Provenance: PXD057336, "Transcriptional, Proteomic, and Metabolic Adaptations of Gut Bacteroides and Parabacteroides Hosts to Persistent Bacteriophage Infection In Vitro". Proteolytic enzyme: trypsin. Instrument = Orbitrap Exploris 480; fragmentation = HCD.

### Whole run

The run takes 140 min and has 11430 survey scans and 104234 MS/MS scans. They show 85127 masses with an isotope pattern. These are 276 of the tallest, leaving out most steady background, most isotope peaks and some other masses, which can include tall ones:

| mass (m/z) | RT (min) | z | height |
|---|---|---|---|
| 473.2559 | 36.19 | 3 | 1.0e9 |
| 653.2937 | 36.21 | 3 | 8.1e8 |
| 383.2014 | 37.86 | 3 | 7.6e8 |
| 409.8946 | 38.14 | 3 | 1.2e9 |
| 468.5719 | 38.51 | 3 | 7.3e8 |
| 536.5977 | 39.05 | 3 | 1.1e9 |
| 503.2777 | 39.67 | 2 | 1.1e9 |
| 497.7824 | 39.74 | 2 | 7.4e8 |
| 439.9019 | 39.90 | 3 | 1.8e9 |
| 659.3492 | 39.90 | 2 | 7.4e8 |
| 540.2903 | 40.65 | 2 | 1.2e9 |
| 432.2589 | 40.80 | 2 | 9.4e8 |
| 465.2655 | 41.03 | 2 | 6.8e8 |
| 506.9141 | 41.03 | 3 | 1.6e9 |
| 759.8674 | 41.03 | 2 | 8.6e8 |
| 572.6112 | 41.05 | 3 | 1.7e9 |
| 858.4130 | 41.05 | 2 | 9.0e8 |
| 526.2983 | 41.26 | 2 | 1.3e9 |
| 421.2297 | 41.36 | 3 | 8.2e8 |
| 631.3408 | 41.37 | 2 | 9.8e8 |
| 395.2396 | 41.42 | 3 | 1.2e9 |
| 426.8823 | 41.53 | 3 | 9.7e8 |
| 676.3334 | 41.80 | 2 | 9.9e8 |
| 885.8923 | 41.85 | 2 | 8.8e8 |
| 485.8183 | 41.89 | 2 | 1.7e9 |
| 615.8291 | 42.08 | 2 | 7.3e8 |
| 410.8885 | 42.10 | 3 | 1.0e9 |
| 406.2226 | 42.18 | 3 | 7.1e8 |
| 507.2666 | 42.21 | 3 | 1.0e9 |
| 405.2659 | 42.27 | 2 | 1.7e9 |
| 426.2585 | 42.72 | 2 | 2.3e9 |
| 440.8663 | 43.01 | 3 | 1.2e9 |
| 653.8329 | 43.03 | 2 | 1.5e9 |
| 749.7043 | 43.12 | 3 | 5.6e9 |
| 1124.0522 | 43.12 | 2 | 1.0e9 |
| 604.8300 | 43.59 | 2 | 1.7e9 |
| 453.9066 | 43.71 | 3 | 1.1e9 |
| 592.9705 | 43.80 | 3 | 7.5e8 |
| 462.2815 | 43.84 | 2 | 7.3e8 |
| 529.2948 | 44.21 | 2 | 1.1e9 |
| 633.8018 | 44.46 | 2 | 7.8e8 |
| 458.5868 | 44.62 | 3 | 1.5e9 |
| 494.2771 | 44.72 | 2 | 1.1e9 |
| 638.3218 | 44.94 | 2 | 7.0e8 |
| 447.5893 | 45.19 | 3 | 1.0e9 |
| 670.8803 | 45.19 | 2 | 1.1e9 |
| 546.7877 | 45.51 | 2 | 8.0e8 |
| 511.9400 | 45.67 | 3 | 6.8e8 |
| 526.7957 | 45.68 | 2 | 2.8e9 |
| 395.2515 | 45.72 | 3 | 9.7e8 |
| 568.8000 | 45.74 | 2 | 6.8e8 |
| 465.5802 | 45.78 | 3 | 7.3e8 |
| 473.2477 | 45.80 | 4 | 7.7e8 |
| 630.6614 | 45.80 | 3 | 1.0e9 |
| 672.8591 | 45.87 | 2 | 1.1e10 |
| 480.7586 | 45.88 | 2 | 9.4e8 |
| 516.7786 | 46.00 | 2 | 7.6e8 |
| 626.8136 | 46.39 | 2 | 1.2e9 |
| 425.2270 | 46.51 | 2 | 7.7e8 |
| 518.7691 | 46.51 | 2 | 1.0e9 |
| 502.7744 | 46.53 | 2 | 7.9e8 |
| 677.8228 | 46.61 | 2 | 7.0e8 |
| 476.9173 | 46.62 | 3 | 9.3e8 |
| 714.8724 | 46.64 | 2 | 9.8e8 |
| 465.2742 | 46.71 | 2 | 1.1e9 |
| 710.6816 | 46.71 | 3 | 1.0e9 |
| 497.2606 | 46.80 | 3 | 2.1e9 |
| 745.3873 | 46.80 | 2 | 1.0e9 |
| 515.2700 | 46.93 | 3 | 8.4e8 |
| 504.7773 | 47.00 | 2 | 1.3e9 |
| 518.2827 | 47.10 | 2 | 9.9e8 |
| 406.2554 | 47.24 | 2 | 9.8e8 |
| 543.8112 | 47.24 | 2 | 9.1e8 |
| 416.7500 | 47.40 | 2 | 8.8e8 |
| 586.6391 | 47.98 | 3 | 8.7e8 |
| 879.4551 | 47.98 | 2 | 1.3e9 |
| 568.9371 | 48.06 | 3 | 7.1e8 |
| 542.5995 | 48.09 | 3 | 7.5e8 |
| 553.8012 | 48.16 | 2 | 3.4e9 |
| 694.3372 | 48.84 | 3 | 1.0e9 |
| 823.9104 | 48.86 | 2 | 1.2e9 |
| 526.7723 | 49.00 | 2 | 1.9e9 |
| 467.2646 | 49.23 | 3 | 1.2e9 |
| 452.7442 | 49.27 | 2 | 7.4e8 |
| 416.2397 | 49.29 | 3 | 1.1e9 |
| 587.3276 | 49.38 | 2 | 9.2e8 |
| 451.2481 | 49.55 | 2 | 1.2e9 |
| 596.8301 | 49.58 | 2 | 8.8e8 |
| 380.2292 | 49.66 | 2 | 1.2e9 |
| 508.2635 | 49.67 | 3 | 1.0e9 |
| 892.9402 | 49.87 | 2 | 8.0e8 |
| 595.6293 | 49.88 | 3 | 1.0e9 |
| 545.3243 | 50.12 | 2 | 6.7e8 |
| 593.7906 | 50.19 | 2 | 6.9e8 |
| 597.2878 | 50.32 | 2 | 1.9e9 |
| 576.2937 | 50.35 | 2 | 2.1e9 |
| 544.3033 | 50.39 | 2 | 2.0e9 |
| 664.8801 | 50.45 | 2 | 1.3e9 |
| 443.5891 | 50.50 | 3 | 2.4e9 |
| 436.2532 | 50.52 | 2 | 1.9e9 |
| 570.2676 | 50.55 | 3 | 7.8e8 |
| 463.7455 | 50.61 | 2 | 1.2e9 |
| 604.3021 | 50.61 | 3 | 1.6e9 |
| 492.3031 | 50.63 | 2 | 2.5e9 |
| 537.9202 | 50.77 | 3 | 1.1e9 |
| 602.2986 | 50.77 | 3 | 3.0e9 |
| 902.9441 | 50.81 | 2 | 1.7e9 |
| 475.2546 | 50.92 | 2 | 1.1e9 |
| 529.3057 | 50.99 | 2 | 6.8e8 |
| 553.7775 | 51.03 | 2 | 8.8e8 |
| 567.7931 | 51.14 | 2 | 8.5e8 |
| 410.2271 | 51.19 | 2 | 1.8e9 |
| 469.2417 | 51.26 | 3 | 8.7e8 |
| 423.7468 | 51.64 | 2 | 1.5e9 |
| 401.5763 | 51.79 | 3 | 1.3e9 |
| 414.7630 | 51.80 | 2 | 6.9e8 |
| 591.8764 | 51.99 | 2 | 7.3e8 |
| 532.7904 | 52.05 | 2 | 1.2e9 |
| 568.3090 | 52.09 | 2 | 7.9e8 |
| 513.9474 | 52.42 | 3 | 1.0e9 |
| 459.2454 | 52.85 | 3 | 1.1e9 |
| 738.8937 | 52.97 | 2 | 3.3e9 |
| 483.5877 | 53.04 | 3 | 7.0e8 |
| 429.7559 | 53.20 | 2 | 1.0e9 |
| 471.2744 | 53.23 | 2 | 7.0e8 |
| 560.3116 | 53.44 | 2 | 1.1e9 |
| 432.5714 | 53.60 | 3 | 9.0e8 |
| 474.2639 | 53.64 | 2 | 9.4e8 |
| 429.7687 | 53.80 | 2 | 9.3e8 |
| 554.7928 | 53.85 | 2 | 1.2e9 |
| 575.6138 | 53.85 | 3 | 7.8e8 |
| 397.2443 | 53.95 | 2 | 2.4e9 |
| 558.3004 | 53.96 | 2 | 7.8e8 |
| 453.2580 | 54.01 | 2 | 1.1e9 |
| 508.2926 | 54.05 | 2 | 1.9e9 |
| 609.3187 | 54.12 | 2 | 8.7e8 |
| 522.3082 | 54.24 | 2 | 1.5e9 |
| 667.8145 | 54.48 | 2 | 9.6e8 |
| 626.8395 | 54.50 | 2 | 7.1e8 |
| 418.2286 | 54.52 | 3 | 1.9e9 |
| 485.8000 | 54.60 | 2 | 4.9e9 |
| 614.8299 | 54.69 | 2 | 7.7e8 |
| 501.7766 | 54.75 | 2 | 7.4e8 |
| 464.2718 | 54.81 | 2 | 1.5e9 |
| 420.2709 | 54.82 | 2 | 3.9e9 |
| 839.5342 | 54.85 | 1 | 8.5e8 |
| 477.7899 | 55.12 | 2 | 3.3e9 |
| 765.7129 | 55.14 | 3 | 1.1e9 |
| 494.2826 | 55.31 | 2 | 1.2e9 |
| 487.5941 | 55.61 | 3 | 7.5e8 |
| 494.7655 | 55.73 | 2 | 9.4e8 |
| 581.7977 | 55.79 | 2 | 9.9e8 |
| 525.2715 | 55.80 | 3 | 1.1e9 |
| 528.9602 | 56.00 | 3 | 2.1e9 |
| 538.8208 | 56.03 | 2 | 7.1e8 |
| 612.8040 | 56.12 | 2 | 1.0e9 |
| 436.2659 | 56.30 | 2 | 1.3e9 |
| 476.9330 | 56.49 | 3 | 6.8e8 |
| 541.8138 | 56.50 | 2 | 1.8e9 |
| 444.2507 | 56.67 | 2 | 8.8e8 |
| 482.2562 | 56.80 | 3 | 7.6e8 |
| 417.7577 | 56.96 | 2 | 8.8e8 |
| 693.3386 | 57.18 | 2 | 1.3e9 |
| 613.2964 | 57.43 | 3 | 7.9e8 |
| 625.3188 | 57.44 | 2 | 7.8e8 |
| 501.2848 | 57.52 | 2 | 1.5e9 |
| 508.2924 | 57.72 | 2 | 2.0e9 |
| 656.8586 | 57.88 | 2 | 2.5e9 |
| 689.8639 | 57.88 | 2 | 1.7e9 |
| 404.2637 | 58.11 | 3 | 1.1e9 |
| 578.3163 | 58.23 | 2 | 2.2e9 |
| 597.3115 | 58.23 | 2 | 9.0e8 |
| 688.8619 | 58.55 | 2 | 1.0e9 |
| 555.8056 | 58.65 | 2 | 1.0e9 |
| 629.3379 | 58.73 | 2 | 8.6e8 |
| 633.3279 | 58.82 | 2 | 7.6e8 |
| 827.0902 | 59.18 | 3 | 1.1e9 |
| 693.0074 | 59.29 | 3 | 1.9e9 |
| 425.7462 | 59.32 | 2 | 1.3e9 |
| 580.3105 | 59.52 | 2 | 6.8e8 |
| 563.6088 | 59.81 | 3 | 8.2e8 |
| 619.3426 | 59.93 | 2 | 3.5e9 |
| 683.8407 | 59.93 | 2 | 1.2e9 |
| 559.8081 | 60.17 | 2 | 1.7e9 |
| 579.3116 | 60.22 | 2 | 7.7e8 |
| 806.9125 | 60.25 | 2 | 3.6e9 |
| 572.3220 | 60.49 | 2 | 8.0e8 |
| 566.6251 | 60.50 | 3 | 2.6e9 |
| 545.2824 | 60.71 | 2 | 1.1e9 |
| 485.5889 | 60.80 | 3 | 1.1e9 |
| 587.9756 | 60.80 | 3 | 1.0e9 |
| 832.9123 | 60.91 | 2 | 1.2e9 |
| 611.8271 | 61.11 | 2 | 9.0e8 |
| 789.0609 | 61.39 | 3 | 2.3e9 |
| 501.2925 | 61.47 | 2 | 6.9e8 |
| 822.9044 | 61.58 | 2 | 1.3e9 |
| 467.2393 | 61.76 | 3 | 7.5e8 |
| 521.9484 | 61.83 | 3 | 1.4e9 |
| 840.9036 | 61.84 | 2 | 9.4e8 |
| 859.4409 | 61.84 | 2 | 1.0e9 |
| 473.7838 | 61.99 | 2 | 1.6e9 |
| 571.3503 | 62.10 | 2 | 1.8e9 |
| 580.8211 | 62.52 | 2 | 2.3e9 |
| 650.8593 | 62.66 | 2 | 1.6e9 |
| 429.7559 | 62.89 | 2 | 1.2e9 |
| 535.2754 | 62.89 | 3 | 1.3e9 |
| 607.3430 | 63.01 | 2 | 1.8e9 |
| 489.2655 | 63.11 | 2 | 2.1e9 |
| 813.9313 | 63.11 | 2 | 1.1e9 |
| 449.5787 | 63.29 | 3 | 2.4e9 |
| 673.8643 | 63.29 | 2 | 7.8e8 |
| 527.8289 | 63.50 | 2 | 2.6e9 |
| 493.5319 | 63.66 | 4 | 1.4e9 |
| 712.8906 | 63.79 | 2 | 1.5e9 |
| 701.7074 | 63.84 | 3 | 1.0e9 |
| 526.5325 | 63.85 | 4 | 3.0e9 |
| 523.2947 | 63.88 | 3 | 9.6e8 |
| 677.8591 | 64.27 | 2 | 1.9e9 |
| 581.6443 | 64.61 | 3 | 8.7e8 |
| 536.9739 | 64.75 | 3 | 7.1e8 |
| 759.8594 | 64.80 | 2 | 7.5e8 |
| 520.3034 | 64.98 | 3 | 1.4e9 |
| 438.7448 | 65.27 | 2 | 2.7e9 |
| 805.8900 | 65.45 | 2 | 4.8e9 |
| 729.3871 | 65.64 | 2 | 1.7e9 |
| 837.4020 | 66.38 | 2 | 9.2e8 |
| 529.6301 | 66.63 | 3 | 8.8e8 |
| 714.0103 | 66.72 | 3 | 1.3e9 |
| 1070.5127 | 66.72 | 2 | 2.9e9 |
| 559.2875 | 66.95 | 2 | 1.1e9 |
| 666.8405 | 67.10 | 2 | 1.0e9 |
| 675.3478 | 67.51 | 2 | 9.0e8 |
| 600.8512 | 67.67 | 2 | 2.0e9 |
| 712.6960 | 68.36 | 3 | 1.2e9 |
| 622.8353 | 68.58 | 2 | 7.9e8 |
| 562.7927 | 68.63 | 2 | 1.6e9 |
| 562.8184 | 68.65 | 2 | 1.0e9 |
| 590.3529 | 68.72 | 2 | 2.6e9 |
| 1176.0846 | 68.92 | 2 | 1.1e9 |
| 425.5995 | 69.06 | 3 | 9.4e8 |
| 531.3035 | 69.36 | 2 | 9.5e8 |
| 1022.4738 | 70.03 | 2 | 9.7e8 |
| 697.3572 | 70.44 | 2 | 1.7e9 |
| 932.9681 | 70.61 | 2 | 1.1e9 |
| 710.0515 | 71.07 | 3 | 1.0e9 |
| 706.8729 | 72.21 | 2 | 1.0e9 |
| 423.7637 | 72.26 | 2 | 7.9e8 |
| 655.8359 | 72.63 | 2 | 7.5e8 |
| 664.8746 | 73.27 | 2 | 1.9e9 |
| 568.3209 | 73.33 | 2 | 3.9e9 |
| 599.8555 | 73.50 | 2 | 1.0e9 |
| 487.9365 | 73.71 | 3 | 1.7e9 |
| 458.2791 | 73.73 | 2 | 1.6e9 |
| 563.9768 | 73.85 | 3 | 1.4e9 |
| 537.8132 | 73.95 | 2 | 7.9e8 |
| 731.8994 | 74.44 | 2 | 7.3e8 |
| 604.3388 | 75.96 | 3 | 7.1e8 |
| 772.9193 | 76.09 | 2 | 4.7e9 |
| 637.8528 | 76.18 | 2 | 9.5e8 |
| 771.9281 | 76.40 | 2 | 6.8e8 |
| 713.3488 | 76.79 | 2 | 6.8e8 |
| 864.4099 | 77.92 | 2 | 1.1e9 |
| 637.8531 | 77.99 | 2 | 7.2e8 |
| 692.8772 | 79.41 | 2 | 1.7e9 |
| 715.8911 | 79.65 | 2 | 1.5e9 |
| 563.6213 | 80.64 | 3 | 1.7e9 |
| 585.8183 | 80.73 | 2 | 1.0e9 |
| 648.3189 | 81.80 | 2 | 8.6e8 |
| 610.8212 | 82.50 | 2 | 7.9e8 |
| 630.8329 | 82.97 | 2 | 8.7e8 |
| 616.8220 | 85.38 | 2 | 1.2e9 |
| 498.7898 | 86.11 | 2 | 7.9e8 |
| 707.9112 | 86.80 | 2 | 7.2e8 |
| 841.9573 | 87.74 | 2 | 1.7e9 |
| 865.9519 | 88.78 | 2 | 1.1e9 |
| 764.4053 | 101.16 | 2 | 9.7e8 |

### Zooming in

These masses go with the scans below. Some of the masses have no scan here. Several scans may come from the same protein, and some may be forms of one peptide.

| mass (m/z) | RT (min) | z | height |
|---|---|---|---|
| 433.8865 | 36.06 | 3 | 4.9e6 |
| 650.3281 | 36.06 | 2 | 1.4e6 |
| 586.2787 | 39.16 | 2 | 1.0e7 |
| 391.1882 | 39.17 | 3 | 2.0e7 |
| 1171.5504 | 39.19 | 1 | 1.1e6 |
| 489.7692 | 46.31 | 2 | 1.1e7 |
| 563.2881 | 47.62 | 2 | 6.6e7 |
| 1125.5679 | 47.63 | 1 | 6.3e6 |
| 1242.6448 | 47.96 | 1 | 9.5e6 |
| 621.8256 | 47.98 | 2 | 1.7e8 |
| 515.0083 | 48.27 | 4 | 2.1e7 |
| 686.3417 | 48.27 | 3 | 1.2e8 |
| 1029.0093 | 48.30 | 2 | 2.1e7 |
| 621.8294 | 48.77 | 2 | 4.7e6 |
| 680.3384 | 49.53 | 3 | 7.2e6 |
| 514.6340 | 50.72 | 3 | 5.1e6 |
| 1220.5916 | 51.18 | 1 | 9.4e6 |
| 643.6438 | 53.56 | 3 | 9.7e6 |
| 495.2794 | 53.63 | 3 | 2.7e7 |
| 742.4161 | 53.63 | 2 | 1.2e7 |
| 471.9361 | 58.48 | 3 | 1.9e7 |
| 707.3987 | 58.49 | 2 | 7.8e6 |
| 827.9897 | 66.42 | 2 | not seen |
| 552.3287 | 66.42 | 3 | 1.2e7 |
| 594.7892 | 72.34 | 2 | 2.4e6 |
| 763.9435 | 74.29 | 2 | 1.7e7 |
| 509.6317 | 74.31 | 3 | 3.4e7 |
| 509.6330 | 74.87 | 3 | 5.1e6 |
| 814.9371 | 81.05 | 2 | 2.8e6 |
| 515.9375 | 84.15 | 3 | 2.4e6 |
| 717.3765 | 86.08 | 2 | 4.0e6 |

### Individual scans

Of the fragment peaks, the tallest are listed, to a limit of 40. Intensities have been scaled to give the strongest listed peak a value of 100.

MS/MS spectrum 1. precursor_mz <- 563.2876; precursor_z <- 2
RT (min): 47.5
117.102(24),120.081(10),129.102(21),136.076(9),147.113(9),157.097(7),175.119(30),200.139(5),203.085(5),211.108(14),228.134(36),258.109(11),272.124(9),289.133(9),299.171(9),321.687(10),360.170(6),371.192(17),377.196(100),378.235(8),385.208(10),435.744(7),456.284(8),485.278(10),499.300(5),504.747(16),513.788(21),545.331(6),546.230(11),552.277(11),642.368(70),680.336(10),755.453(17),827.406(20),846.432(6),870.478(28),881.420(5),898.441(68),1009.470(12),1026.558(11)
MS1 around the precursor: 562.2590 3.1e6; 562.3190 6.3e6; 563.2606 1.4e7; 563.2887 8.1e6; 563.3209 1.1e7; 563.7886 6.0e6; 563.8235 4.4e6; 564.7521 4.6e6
Peptide call: VQAFQNGSFK
Confidence: firm, 99%
Protein: Alkyl hydroperoxide reductase C (ahpC, A0A6N2WYC5, Bacteroides intestinalis)
Matched peaks:
120.081: imm(F)
129.102: y1-H2O
147.113: y1
200.139: a2
211.108: b2-NH3
228.134: b2
299.171: b3
504.747: y9-H2O(2+)
552.277: y5
680.336: y6
827.406: y7
881.420: y8-NH3
898.441: y8
1009.470: y9-NH3

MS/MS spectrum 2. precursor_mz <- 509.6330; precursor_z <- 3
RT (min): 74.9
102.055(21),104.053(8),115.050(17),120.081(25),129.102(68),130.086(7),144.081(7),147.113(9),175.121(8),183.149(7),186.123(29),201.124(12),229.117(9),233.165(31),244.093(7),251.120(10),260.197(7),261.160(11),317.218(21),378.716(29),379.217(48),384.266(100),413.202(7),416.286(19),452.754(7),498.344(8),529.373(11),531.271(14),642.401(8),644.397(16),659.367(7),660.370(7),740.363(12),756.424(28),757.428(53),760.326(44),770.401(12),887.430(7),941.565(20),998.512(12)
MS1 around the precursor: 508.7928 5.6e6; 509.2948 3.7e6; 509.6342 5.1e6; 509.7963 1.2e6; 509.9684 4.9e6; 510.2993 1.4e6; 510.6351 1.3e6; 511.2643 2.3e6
Peptide call: GGETLKPSIDLVGKI
Confidence: firm, 99%
Protein: Alkyl hydroperoxide reductase C (ahpC, A0A6N2WYC5, Bacteroides intestinalis)
Matched peaks:
102.055: imm(E)
115.050: b2
244.093: b3
260.197: y2
317.218: y3
416.286: y4
529.373: y5
642.401: y12(2+)
644.397: y6
770.401: b8
941.565: y9
998.512: b10

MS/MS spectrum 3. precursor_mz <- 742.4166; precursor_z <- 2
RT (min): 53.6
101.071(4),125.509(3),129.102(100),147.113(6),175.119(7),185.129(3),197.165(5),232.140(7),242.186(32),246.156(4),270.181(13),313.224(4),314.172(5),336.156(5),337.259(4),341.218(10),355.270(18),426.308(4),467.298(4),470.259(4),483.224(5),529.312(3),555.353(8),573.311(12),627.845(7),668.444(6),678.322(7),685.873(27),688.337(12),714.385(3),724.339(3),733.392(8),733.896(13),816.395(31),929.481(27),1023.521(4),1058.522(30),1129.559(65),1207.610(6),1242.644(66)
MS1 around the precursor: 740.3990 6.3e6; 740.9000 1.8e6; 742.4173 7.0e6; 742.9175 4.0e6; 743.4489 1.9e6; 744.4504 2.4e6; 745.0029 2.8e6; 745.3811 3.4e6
Peptide call: IKIAEIQDNNIGR
Confidence: firm, 99%
Protein: Alkyl hydroperoxide reductase C (ahpC, A0A6N2WYC5, Bacteroides intestinalis)
Matched peaks:
101.071: imm(Q)
175.119: y1
185.129: internal IA
232.140: y2
242.186: b2
313.224: internal KIA
314.172: internal IAE
336.156: y6-NH3(2+)
337.259: b3-H2O
355.270: b3
426.308: b4
555.353: b5
573.311: y5
685.873: y12(2+)
688.337: y6
733.896: p-NH3(2+)
816.395: y7
929.481: y8
1058.522: y9
1129.559: y10
1242.644: y11

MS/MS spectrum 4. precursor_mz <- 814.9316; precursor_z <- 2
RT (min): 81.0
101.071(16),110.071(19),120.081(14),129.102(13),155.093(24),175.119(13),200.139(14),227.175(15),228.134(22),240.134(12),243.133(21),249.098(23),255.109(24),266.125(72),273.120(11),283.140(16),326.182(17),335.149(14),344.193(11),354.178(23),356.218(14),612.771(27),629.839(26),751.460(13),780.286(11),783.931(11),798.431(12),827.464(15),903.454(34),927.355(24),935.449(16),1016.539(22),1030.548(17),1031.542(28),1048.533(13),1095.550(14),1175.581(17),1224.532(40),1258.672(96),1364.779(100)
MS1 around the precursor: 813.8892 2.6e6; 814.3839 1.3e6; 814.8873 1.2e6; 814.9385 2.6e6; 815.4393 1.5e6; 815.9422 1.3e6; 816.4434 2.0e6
Peptide call: NLASNLIAEDGSVGIR
Confidence: good, 90%
Protein: L-threonylcarbamoyladenylate synthase (DWW10_08570, A0A412YDX8, Bacteroides intestinalis)
Matched peaks:
175.119: y1
200.139: a2
228.134: b2
903.454: y9
1016.539: y10
Another precursor seems to contribute: GGASVPLILNETAMEK/2 at m/z 815.43, with b4 273.120, y8 935.449, y9 1048.533, y11 1258.672

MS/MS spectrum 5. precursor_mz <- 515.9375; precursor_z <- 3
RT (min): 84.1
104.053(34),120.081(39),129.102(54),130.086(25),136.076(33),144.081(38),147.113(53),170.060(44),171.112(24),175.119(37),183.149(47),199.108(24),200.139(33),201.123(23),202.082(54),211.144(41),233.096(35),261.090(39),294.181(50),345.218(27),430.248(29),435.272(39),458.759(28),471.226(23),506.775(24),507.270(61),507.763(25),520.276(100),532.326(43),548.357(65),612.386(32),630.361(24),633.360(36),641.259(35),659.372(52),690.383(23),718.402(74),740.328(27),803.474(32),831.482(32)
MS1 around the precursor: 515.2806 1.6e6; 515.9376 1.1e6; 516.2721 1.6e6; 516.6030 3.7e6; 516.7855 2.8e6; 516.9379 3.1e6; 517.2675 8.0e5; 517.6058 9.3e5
Peptide call: MEPIINSQLPEFK
Confidence: tentative, 50%
Alternatives: MEPIINSQIPEFK, tentative, 50%
Leucine and isoleucine cannot be told apart here.
Protein: Alkyl hydroperoxide reductase C (ahpC, A0A6N2WYC5, Bacteroides intestinalis)
Matched peaks, taking the likeliest candidate:
104.053: imm(M)
120.081: imm(F)
129.102: y1-H2O
130.086: y1-NH3
147.113: y1
233.096: a2
261.090: b2
294.181: y2
471.226: b4
520.276: y4
633.360: y5
Another precursor seems to contribute: HLALLPYVTDMM[Oxidation]K/3 at m/z 516.60, with b4 435.272, b5 548.357, y5 641.259, y6 740.328

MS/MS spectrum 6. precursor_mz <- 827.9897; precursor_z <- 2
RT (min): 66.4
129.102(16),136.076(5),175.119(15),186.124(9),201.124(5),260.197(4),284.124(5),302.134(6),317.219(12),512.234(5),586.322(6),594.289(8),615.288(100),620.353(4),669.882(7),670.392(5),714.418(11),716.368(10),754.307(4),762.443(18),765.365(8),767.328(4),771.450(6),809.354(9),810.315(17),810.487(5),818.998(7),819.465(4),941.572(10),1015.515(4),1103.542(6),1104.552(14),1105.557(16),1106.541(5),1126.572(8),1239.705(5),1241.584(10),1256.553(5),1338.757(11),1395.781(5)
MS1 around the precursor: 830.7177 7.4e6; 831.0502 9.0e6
Against scan 2, this peptide measures about 128.09 Da heavier. Recurring here: that scan's y2, y3 and y9.
Peptide call: KGGETLKPSIDLVGKI
Confidence: good, 90%
Protein: Alkyl hydroperoxide reductase C (ahpC, A0A6N2WYC5, Bacteroides intestinalis)
Matched peaks:
186.124: b2
260.197: y2
317.219: y3
586.322: b6
620.353: b12(2+)
669.882: b13(2+)
714.418: b7
762.443: b15(2+)
818.998: p-H2O(2+)
941.572: y9
1239.705: b12
1338.757: b13
1395.781: b14

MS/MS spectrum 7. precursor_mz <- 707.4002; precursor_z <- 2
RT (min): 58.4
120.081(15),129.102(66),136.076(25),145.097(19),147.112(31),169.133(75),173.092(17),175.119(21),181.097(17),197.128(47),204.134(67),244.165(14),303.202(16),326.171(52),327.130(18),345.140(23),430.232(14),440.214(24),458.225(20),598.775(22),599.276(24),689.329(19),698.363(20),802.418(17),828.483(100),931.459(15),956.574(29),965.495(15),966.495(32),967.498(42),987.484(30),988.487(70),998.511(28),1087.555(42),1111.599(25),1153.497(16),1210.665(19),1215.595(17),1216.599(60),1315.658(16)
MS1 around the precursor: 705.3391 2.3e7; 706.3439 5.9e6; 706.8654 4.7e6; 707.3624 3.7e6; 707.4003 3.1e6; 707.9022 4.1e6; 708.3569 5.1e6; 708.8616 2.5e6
Against scan 2, this peptide measures about 113.09 Da lighter. Shared peaks include scan 2's b10. Shifted by that mass: scan 2's y4 to 303.202 (y3 here), y9 to 828.483 (y8 here).
Peptide call: GGETLKPSIDLVGK
Confidence: firm, 99%
Protein: Alkyl hydroperoxide reductase C (ahpC, A0A6N2WYC5, Bacteroides intestinalis)
Matched peaks:
129.102: y1-H2O
147.112: y1
204.134: y2
303.202: y3
327.130: b4-H2O
345.140: b4
430.232: a5
440.214: b5-H2O
458.225: b5
828.483: y8
956.574: y9
998.511: b10
1111.599: b11
1210.665: b12

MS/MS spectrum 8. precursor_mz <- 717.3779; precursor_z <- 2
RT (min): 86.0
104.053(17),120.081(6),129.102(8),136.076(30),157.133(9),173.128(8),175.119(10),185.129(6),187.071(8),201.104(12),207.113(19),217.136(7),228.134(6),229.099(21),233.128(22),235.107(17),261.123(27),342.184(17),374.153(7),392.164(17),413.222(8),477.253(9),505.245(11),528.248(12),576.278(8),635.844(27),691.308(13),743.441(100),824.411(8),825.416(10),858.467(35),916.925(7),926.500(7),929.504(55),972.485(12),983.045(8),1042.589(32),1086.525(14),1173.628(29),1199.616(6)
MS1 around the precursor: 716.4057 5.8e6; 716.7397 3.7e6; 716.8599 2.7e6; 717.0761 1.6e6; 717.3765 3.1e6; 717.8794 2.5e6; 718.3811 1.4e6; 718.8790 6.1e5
Peptide call: YPMLADPTGVLTR
Confidence: firm, 99%
Protein: Alkyl hydroperoxide reductase C (ahpC, A0A6N2WYC5, Bacteroides intestinalis)
Matched peaks:
104.053: imm(M)
136.076: imm(Y)
157.133: internal LA-CO
175.119: y1
185.129: internal LA
187.071: internal AD
201.104: internal PM-CO
229.099: internal PM
233.128: a2
261.123: b2
342.184: internal PML
374.153: b3-H2O
392.164: b3
413.222: internal PMLA
477.253: a4
505.245: b4
528.248: internal PMLAD
635.844: y12(2+)
691.308: b6
743.441: y7
858.467: y8
929.504: y9
1042.589: y10
1173.628: y11

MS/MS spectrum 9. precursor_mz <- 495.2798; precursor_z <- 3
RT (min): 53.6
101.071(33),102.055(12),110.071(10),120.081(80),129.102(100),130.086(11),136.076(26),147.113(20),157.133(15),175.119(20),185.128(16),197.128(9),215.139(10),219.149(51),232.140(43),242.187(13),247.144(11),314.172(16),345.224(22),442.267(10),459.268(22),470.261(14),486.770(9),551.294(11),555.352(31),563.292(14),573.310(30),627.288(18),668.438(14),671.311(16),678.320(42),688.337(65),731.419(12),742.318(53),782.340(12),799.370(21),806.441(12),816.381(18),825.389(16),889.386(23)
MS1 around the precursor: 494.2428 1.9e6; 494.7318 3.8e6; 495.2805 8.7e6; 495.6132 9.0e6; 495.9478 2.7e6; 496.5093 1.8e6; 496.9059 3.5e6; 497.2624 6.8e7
The same neutral mass as scan 3, at another charge and at about the same time. Shared peaks include scan 3's b2, b5, y1, y2, y5 and y6.
Peptide call: IKIAEIQDNNIGR
Confidence: firm, 99%
Protein: Alkyl hydroperoxide reductase C (ahpC, A0A6N2WYC5, Bacteroides intestinalis)
Matched peaks:
101.071: imm(Q)
102.055: imm(E)
175.119: y1
232.140: y2
242.187: b2
314.172: internal IAE
345.224: y3
442.267: internal KIAE
459.268: y4
555.352: b5
573.310: y5
668.438: b6
671.311: y6-NH3
688.337: y6
799.370: y7-NH3

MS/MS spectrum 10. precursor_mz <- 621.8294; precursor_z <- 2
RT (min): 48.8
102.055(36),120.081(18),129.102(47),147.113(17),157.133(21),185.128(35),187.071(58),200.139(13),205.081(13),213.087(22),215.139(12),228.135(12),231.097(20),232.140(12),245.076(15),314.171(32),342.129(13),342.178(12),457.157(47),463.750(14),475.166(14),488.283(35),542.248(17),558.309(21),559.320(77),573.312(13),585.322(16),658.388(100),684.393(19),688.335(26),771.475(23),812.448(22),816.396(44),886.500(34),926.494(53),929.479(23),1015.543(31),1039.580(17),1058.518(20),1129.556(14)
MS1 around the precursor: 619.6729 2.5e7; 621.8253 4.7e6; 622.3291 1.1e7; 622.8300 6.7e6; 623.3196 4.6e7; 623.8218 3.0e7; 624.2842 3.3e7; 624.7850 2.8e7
Compared with scan 9, the neutral mass is about 241.17 Da lighter. Shared peaks include that scan's y2, y5 and y6. Shifted by that mass: scan 9's b5 to 314.171 (b3 here).
Peptide call: IAEIQDNNIGR
Confidence: good, 90%
Protein: Alkyl hydroperoxide reductase C (ahpC, A0A6N2WYC5, Bacteroides intestinalis)
Matched peaks:
102.055: imm(E)
157.133: a2
185.128: b2
232.140: y2
314.171: b3
342.178: internal NNI
573.312: y5
688.335: y6
816.396: y7
929.479: y8
1058.518: y9
1129.556: y10

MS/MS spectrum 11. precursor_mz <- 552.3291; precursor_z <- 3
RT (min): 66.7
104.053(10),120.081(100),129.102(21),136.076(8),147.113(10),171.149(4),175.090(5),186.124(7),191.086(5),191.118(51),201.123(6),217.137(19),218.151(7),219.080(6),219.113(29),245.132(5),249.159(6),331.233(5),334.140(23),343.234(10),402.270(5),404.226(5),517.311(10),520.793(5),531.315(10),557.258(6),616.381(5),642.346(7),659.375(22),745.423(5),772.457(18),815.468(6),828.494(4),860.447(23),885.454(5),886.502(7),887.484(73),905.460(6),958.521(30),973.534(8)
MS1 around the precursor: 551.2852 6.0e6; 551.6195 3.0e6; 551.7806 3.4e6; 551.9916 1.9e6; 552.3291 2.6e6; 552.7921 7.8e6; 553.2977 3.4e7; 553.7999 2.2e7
Peptide call: no confident match
A peptide near this m/z would explain some peaks: FADLQEALAK/2 at m/z 553.30, with y1 147.113, y2 218.151, b2 219.113, y3 331.233, b3 334.140, y4 402.270, y5 531.315, y6 659.375, y7 772.457, y8 887.484, y9 958.521

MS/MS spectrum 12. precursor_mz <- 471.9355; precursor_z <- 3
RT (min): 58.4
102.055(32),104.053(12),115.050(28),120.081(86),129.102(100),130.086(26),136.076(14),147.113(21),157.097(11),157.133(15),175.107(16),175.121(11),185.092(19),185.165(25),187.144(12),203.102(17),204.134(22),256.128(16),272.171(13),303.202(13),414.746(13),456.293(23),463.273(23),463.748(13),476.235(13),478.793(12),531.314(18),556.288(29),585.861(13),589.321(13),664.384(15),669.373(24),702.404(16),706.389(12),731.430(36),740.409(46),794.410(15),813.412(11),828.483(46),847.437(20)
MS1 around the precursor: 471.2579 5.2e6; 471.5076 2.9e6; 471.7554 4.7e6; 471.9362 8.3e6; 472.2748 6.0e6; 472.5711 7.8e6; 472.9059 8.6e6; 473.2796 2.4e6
Same neutral mass as scan 7, in a different charge state and at about the same time. Shared peaks include that scan's y1, y2, y3 and y8.
Peptide call: GGETLKPSIDLVGK
Confidence: firm, 99%
Protein: Alkyl hydroperoxide reductase C (ahpC, A0A6N2WYC5, Bacteroides intestinalis)
Matched peaks:
102.055: imm(E)
115.050: b2
129.102: y1-H2O
130.086: y1-NH3
147.113: y1
204.134: y2
303.202: y3
414.746: y8(2+)
478.793: y9(2+)
531.314: y5
585.861: y11(2+)
731.430: y7
828.483: y8

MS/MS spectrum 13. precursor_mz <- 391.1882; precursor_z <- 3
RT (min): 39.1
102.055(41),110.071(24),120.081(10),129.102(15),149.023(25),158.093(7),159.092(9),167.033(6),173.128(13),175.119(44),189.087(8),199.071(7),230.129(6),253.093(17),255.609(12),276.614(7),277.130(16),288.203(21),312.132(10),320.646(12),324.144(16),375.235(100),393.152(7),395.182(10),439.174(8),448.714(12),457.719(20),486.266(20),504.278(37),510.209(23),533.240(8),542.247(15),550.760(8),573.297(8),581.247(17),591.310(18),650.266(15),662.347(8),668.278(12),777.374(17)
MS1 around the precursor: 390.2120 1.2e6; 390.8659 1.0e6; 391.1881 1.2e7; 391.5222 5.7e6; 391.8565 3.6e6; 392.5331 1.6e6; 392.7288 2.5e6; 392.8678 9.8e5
Peptide call: AWHDASESIR
Confidence: firm, 99%
Protein: Alkyl hydroperoxide reductase C (ahpC, A0A6N2WYC5, Bacteroides intestinalis)
Matched peaks:
102.055: imm(E)
110.071: imm(H)
158.093: y1-NH3
159.092: imm(W)
175.119: y1
189.087: b3-H2O(2+)
230.129: a2
253.093: internal HD
255.609: b4(2+)
288.203: y2
324.144: internal WH
375.235: y3
395.182: b3
439.174: internal WHD
448.714: y8-H2O(2+)
457.719: y8(2+)
486.266: y4-H2O
504.278: y4
510.209: b4
542.247: y9-NH3(2+)
550.760: y9(2+)
573.297: y5-H2O
581.247: b5
591.310: y5
650.266: b6-H2O
662.347: y6
668.278: b6
777.374: y7

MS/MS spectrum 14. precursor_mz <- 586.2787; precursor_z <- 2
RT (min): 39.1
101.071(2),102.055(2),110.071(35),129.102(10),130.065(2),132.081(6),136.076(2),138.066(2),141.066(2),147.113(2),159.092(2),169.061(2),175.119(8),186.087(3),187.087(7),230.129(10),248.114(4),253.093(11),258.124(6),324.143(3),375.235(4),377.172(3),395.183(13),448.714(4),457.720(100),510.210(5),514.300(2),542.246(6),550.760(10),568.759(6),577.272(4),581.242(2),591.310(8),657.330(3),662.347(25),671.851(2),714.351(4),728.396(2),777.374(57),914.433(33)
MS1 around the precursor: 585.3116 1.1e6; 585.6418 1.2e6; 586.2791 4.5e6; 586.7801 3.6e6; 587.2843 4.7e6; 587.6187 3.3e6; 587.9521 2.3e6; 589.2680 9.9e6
Same neutral mass as scan 13, in a different charge state and at about the same time. Shared peaks include scan 13's b5, y1, y3, y5, y6, y7, y8(2+) and y9(2+).
Peptide call: AWHDASESIR
Confidence: firm, 99%
Protein: Alkyl hydroperoxide reductase C (ahpC, A0A6N2WYC5, Bacteroides intestinalis)
Matched peaks:
102.055: imm(E)
110.071: imm(H)
159.092: imm(W)
175.119: y1
230.129: a2
253.093: internal HD
258.124: b2
324.143: internal WH
375.235: y3
377.172: b3-H2O
395.183: b3
448.714: y8-H2O(2+)
457.720: y8(2+)
510.210: b4
542.246: y9-NH3(2+)
550.760: y9(2+)
577.272: p-H2O(2+)
581.242: b5
591.310: y5
662.347: y6
777.374: y7
914.433: y8

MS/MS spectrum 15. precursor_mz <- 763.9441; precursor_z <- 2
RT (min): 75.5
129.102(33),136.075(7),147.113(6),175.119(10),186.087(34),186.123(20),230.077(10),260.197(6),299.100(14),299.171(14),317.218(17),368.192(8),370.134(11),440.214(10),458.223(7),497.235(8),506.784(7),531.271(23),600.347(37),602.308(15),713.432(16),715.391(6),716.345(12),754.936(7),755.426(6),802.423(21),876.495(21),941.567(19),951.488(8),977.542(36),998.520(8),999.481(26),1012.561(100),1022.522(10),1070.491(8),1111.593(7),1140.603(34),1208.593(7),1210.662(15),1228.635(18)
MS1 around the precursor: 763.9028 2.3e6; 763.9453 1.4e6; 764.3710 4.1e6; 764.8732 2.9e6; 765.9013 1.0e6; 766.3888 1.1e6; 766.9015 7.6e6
The same neutral mass as scan 2, at another charge. Recurring here: that scan's b10, y2, y3 and y9.
Peptide call: GGETLKPSIDLVGKI
Confidence: good, 90%
Protein: Alkyl hydroperoxide reductase C (ahpC, A0A6N2WYC5, Bacteroides intestinalis)
Matched peaks:
260.197: y2
317.218: y3
440.214: b5-H2O
458.223: b5
754.936: p-H2O(2+)
755.426: p-NH3(2+)
941.567: y9
998.520: b10
1111.593: b11
1210.662: b12
Another precursor seems to contribute: ANLSEPISLAPMQR/2 at m/z 763.90, with y1 175.119, b2 186.087, b3 299.171, y4 531.271, y5 602.308, y6 715.391, y7 802.423, y9 1012.561, y11 1228.635

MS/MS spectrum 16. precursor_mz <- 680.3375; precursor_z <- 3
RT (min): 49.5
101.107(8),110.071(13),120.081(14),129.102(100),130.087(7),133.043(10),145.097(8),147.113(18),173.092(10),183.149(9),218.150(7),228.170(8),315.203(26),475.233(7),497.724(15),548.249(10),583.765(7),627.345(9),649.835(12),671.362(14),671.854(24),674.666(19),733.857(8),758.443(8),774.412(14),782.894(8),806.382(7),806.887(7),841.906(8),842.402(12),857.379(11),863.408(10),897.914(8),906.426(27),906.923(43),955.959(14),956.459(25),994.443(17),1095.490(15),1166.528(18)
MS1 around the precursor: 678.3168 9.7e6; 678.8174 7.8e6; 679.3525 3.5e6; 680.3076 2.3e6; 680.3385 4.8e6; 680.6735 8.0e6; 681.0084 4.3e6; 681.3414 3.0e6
Peptide call: KVEAAQFVATHD[Dehydrated]GEVC[Carbamidomethyl]PAK
Confidence: tentative, 55%
Alternatives: KVEAAQFVATHDGE[Dehydrated]VC[Carbamidomethyl]PAK, speculative, 30%
The fragments leave the site open.
Protein: Alkyl hydroperoxide reductase C (ahpC, A0A6N2WYC5, Bacteroides intestinalis)
Matched peaks, taking the likeliest candidate:
101.107: a1
110.071: imm(H)
120.081: imm(F)
129.102: y1-H2O
130.087: y1-NH3
133.043: imm(C(cam))
145.097: internal AT-CO
147.113: y1
173.092: internal AT
218.150: y2
228.170: b2
315.203: y3
475.233: y4
497.724: y9(2+)
548.249: y10(2+)
583.765: y11(2+)
627.345: b6
674.666: p-NH3(3+)
774.412: b7
782.894: b15(2+)
806.382: y15(2+)
806.887: y15(2+)+i
841.906: y16(2+)
842.402: y16(2+)+i
857.379: y8
897.914: y17-NH3(2+)
906.426: y17(2+)
906.923: y17(2+)+i
955.959: y18(2+)
956.459: y18(2+)+i
994.443: y9
1095.490: y10
1166.528: y11

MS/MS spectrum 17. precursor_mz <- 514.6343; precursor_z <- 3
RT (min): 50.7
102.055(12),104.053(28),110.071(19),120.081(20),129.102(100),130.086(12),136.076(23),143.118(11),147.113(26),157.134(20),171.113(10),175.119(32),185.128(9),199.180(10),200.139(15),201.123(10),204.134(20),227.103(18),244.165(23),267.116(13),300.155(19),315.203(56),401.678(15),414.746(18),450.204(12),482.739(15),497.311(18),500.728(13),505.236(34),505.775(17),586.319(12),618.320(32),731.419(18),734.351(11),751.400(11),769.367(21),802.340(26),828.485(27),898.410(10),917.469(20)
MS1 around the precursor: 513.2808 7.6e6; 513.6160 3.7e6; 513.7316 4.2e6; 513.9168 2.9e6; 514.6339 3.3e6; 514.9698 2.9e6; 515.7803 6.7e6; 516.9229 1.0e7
Relative to scan 6, this peptide measures about 113.08 Da lighter. The peaks in common include that scan's b6. Shifted by that mass: that scan's y2 to 147.113 (y1 here), y3 to 204.134 (y2 here), y9 to 828.485 (y8 here).
Peptide call: KGGETLKPSIDLVGK
Confidence: good, 90%
Protein: Alkyl hydroperoxide reductase C (ahpC, A0A6N2WYC5, Bacteroides intestinalis)
Matched peaks:
102.055: imm(E)
129.102: y1-H2O
130.086: y1-NH3
147.113: y1
204.134: y2
414.746: y8(2+)
586.319: b6
828.485: y8

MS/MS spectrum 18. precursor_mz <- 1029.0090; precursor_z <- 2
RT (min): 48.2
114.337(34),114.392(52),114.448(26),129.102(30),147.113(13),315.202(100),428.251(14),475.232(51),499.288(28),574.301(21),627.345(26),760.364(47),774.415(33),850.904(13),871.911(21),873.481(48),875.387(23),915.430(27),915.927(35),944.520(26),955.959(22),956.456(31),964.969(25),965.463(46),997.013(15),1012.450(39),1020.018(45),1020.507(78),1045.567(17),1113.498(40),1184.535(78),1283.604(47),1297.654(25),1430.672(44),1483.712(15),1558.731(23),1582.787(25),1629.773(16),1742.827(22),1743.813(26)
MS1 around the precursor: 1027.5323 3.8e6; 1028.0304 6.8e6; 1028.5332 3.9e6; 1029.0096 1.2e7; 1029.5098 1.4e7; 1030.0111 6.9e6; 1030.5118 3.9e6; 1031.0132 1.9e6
Peptide call: KVEAAQFVATHDGEVC[Carbamidomethyl]PAK
Confidence: firm, 99%
Protein: Alkyl hydroperoxide reductase C (ahpC, A0A6N2WYC5, Bacteroides intestinalis)
Matched peaks:
129.102: y1-H2O
147.113: y1
315.202: y3
428.251: b4
475.232: y4
499.288: b5
574.301: y5
627.345: b6
760.364: y7
774.415: b7
850.904: y16(2+)
871.911: b16(2+)
873.481: b8
875.387: y8
915.430: y17(2+)
915.927: y17(2+)+i
944.520: b9
955.959: b18(2+)
956.456: y18-NH3(2+)
964.969: y18(2+)
965.463: y18(2+)+i
1012.450: y9
1045.567: b10
1113.498: y10
1184.535: y11
1283.604: y12
1297.654: b12
1430.672: y13
1483.712: b14
1558.731: y14
1582.787: b15
1629.773: y15
1742.827: b16

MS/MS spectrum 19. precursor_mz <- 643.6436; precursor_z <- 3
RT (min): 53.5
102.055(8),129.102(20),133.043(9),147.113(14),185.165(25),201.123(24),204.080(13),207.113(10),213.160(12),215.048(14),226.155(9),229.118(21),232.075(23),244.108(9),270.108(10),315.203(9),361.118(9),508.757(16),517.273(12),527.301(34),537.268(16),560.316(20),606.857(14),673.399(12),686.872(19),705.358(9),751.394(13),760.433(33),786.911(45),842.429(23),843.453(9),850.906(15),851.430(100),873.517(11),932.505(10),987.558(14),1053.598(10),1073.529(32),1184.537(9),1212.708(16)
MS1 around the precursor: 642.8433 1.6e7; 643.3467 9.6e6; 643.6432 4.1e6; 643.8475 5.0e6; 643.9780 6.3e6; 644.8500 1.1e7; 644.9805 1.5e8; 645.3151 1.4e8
Against scan 18, the neutral mass is about 128.09 Da lighter. The peaks in common include scan 18's y1, y3, y11 and y16(2+).
Peptide call: VEAAQFVATHDGEVC[Carbamidomethyl]PAK
Confidence: tentative, 60%
Protein: Alkyl hydroperoxide reductase C (ahpC, A0A6N2WYC5, Bacteroides intestinalis), if the peptide is right
Matched peaks:
102.055: imm(E)
129.102: y1-H2O
133.043: imm(C(cam))
147.113: y1
201.123: a2
229.118: b2
315.203: y3
850.906: y16(2+)
1184.537: y11

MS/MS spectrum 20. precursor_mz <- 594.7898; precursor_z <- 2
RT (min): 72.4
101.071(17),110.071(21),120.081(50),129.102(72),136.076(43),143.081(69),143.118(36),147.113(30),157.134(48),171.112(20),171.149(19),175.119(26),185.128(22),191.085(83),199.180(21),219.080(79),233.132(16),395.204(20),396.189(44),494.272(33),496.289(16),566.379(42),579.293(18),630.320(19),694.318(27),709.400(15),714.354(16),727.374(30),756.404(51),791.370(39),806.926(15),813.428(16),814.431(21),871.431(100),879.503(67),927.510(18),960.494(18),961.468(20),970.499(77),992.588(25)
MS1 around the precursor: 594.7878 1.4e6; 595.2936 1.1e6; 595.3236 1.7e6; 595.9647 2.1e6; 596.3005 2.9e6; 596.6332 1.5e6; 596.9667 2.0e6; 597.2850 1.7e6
Peptide call: SMVDYVVGYR
Confidence: firm, 99%
Protein: L-threonylcarbamoyladenylate synthase (DWW10_08570, A0A412YDX8, Bacteroides intestinalis)
Matched peaks:
136.076: imm(Y)
175.119: y1
191.085: a2
219.080: b2
395.204: y3
494.272: y4
756.404: y6
871.431: y7
970.499: y8
Another precursor seems to contribute: GLVQRPIDLPDGSM[Oxidation]IR/3 at m/z 594.99, with b2 171.112, y5 579.293, y6 694.318, y7 791.370, b8 879.503, b9 992.588

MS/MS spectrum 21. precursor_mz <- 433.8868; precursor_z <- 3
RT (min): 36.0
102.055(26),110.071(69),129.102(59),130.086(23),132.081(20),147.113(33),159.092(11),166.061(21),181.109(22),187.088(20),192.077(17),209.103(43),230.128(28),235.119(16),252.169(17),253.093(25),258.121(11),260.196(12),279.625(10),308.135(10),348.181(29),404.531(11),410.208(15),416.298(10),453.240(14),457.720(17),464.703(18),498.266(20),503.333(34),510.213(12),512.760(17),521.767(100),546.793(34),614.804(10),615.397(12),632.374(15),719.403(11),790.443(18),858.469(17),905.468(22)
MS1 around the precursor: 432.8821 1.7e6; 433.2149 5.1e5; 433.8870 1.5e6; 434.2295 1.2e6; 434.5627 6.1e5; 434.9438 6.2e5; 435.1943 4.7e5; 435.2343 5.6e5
Relative to scan 14, the neutral mass is about 128.10 Da heavier. Shared peaks include that scan's b2 and b4. Moved by the same mass, divided by the ion's charge: that scan's y3 to 503.333 (y4 here), y5 to 719.403 (y6 here), y6 to 790.443 (y7 here), y7 to 905.468 (y8 here), y8(2+) to 521.767 (y9(2+) here).
Peptide call: AWHDASESIRK
Confidence: firm, 99%
Protein: Alkyl hydroperoxide reductase C (ahpC, A0A6N2WYC5, Bacteroides intestinalis)
Matched peaks:
102.055: imm(E)
110.071: imm(H)
129.102: y1-H2O
130.086: y1-NH3
147.113: y1
159.092: imm(W)
230.128: a2
252.169: y4(2+)
253.093: internal HD
258.121: b2
348.181: y9(3+)
410.208: y10(3+)
416.298: y3
453.240: y8(2+)
503.333: y4
510.213: b4
512.760: y9-H2O(2+)
521.767: y9(2+)
614.804: y10(2+)
632.374: y5
719.403: y6
790.443: y7
905.468: y8

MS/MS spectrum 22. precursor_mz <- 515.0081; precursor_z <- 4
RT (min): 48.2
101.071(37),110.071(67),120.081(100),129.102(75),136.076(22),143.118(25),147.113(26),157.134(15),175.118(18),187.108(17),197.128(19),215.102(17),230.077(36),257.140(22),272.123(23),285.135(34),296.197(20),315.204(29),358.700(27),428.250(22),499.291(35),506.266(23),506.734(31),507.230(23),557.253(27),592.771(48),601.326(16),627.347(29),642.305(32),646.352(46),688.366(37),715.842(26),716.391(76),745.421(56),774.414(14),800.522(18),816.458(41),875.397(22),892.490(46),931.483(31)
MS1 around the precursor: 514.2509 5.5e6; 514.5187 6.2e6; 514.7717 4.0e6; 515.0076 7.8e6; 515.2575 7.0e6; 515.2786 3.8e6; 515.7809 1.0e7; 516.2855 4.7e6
The same neutral mass as scan 18, at another charge and at about the same time. Recurring here: scan 18's b4, b5, b6, b7, y1, y3 and y8.
Peptide call: KVEAAQFVATHDGEVC[Carbamidomethyl]PAK
Confidence: firm, 99%
Protein: Alkyl hydroperoxide reductase C (ahpC, A0A6N2WYC5, Bacteroides intestinalis)
Matched peaks:
101.071: imm(Q)
110.071: imm(H)
120.081: imm(F)
129.102: y1-H2O
147.113: y1
315.204: y3
428.250: b4
499.291: b5
506.734: y9(2+)
557.253: y10(2+)
592.771: y11(2+)
627.347: b6
642.305: y12(2+)
715.842: y13(2+)
774.414: b7
875.397: y8
Another precursor seems to contribute: VDGLSLQNGK/2 at m/z 515.78, with b2 215.102, b3 272.123, y6 646.352, y8 816.458, y9 931.483

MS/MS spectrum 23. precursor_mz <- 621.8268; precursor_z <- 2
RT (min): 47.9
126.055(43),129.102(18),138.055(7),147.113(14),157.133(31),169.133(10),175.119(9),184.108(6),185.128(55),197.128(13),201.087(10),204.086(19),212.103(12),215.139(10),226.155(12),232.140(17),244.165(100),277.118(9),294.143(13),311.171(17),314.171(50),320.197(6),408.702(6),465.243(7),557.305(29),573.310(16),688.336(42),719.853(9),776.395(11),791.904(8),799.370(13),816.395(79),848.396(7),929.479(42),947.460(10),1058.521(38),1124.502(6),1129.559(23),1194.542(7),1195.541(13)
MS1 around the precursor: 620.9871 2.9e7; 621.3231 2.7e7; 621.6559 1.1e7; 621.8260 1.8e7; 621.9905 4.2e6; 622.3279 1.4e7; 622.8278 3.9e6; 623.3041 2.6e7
Same precursor as scan 10. The peaks in common include scan 10's b3, y2, y5, y6, y7, y8, y9 and y10.
Peptide call: IAEIQDNNIGR
Confidence: firm, 99%
Protein: Alkyl hydroperoxide reductase C (ahpC, A0A6N2WYC5, Bacteroides intestinalis)
Matched peaks:
157.133: a2
175.119: y1
185.128: b2
201.087: internal AE
232.140: y2
314.171: b3
408.702: y7(2+)
465.243: y8(2+)
573.310: y5
688.336: y6
799.370: y7-NH3
816.395: y7
929.479: y8
1058.521: y9
1129.559: y10

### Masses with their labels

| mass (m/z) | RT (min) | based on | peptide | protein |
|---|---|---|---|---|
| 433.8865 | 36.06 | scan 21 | AWHDASESIRK | ahpC |
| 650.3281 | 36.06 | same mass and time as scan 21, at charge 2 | AWHDASESIRK | ahpC |
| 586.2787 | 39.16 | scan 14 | AWHDASESIR | ahpC |
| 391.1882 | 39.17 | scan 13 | AWHDASESIR | ahpC |
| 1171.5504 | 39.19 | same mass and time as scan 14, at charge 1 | AWHDASESIR | ahpC |
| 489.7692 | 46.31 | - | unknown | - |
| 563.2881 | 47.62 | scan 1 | VQAFQNGSFK | ahpC |
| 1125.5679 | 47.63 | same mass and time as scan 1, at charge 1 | VQAFQNGSFK | ahpC |
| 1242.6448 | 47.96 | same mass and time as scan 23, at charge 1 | IAEIQDNNIGR | ahpC |
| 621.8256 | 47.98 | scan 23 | IAEIQDNNIGR | ahpC |
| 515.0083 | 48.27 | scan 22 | KVEAAQFVATHDGEVC[Carbamidomethyl]PAK | ahpC |
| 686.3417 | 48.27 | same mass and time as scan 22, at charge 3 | KVEAAQFVATHDGEVC[Carbamidomethyl]PAK | ahpC |
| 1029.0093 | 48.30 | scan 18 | KVEAAQFVATHDGEVC[Carbamidomethyl]PAK | ahpC |
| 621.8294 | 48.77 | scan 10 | IAEIQDNNIGR | ahpC |
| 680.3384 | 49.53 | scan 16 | KVEAAQFVATHD[Dehydrated]GEVC[Carbamidomethyl]PAK (site uncertain) | ahpC |
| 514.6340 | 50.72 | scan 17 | KGGETLKPSIDLVGK | ahpC |
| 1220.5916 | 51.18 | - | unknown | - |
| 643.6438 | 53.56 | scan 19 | VEAAQFVATHDGEVC[Carbamidomethyl]PAK (uncertain) | ahpC, if the peptide is right |
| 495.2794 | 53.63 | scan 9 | IKIAEIQDNNIGR | ahpC |
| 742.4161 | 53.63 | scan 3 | IKIAEIQDNNIGR | ahpC |
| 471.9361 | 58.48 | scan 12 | GGETLKPSIDLVGK | ahpC |
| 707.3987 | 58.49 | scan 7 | GGETLKPSIDLVGK | ahpC |
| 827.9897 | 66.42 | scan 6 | KGGETLKPSIDLVGKI | ahpC |
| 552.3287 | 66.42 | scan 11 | unknown | - |
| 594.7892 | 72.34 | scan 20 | SMVDYVVGYR | L-threonylcarbamoyladenylate synthase (A0A412YDX8) |
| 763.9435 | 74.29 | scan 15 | GGETLKPSIDLVGKI | ahpC |
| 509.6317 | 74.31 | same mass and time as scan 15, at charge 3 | GGETLKPSIDLVGKI | ahpC |
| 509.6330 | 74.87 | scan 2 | GGETLKPSIDLVGKI | ahpC |
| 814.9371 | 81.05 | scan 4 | NLASNLIAEDGSVGIR | L-threonylcarbamoyladenylate synthase (A0A412YDX8) |
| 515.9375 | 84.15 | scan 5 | MEPIINSQLPEFK (I or L uncertain) | ahpC |
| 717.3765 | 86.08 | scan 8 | YPMLADPTGVLTR | ahpC |

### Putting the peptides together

- Scans 1, 2, 3, 5, 6, 7, 8, 9, 10, 12, 13, 14, 15, 16, 17, 18, 21, 22 and 23: 12 peptides of Alkyl hydroperoxide reductase C (ahpC, A0A6N2WYC5, Bacteroides intestinalis). These scans cover residues 1-23, 82-92, 95-107, 132-144, 152-170 and 173-188 of its 188 residues. Scan 19 may belong here too.
- Scans 4 and 20: 2 peptides of L-threonylcarbamoyladenylate synthase (DWW10_08570, A0A412YDX8, Bacteroides intestinalis). These scans cover residues 94-109 and 152-161 of its 187 residues.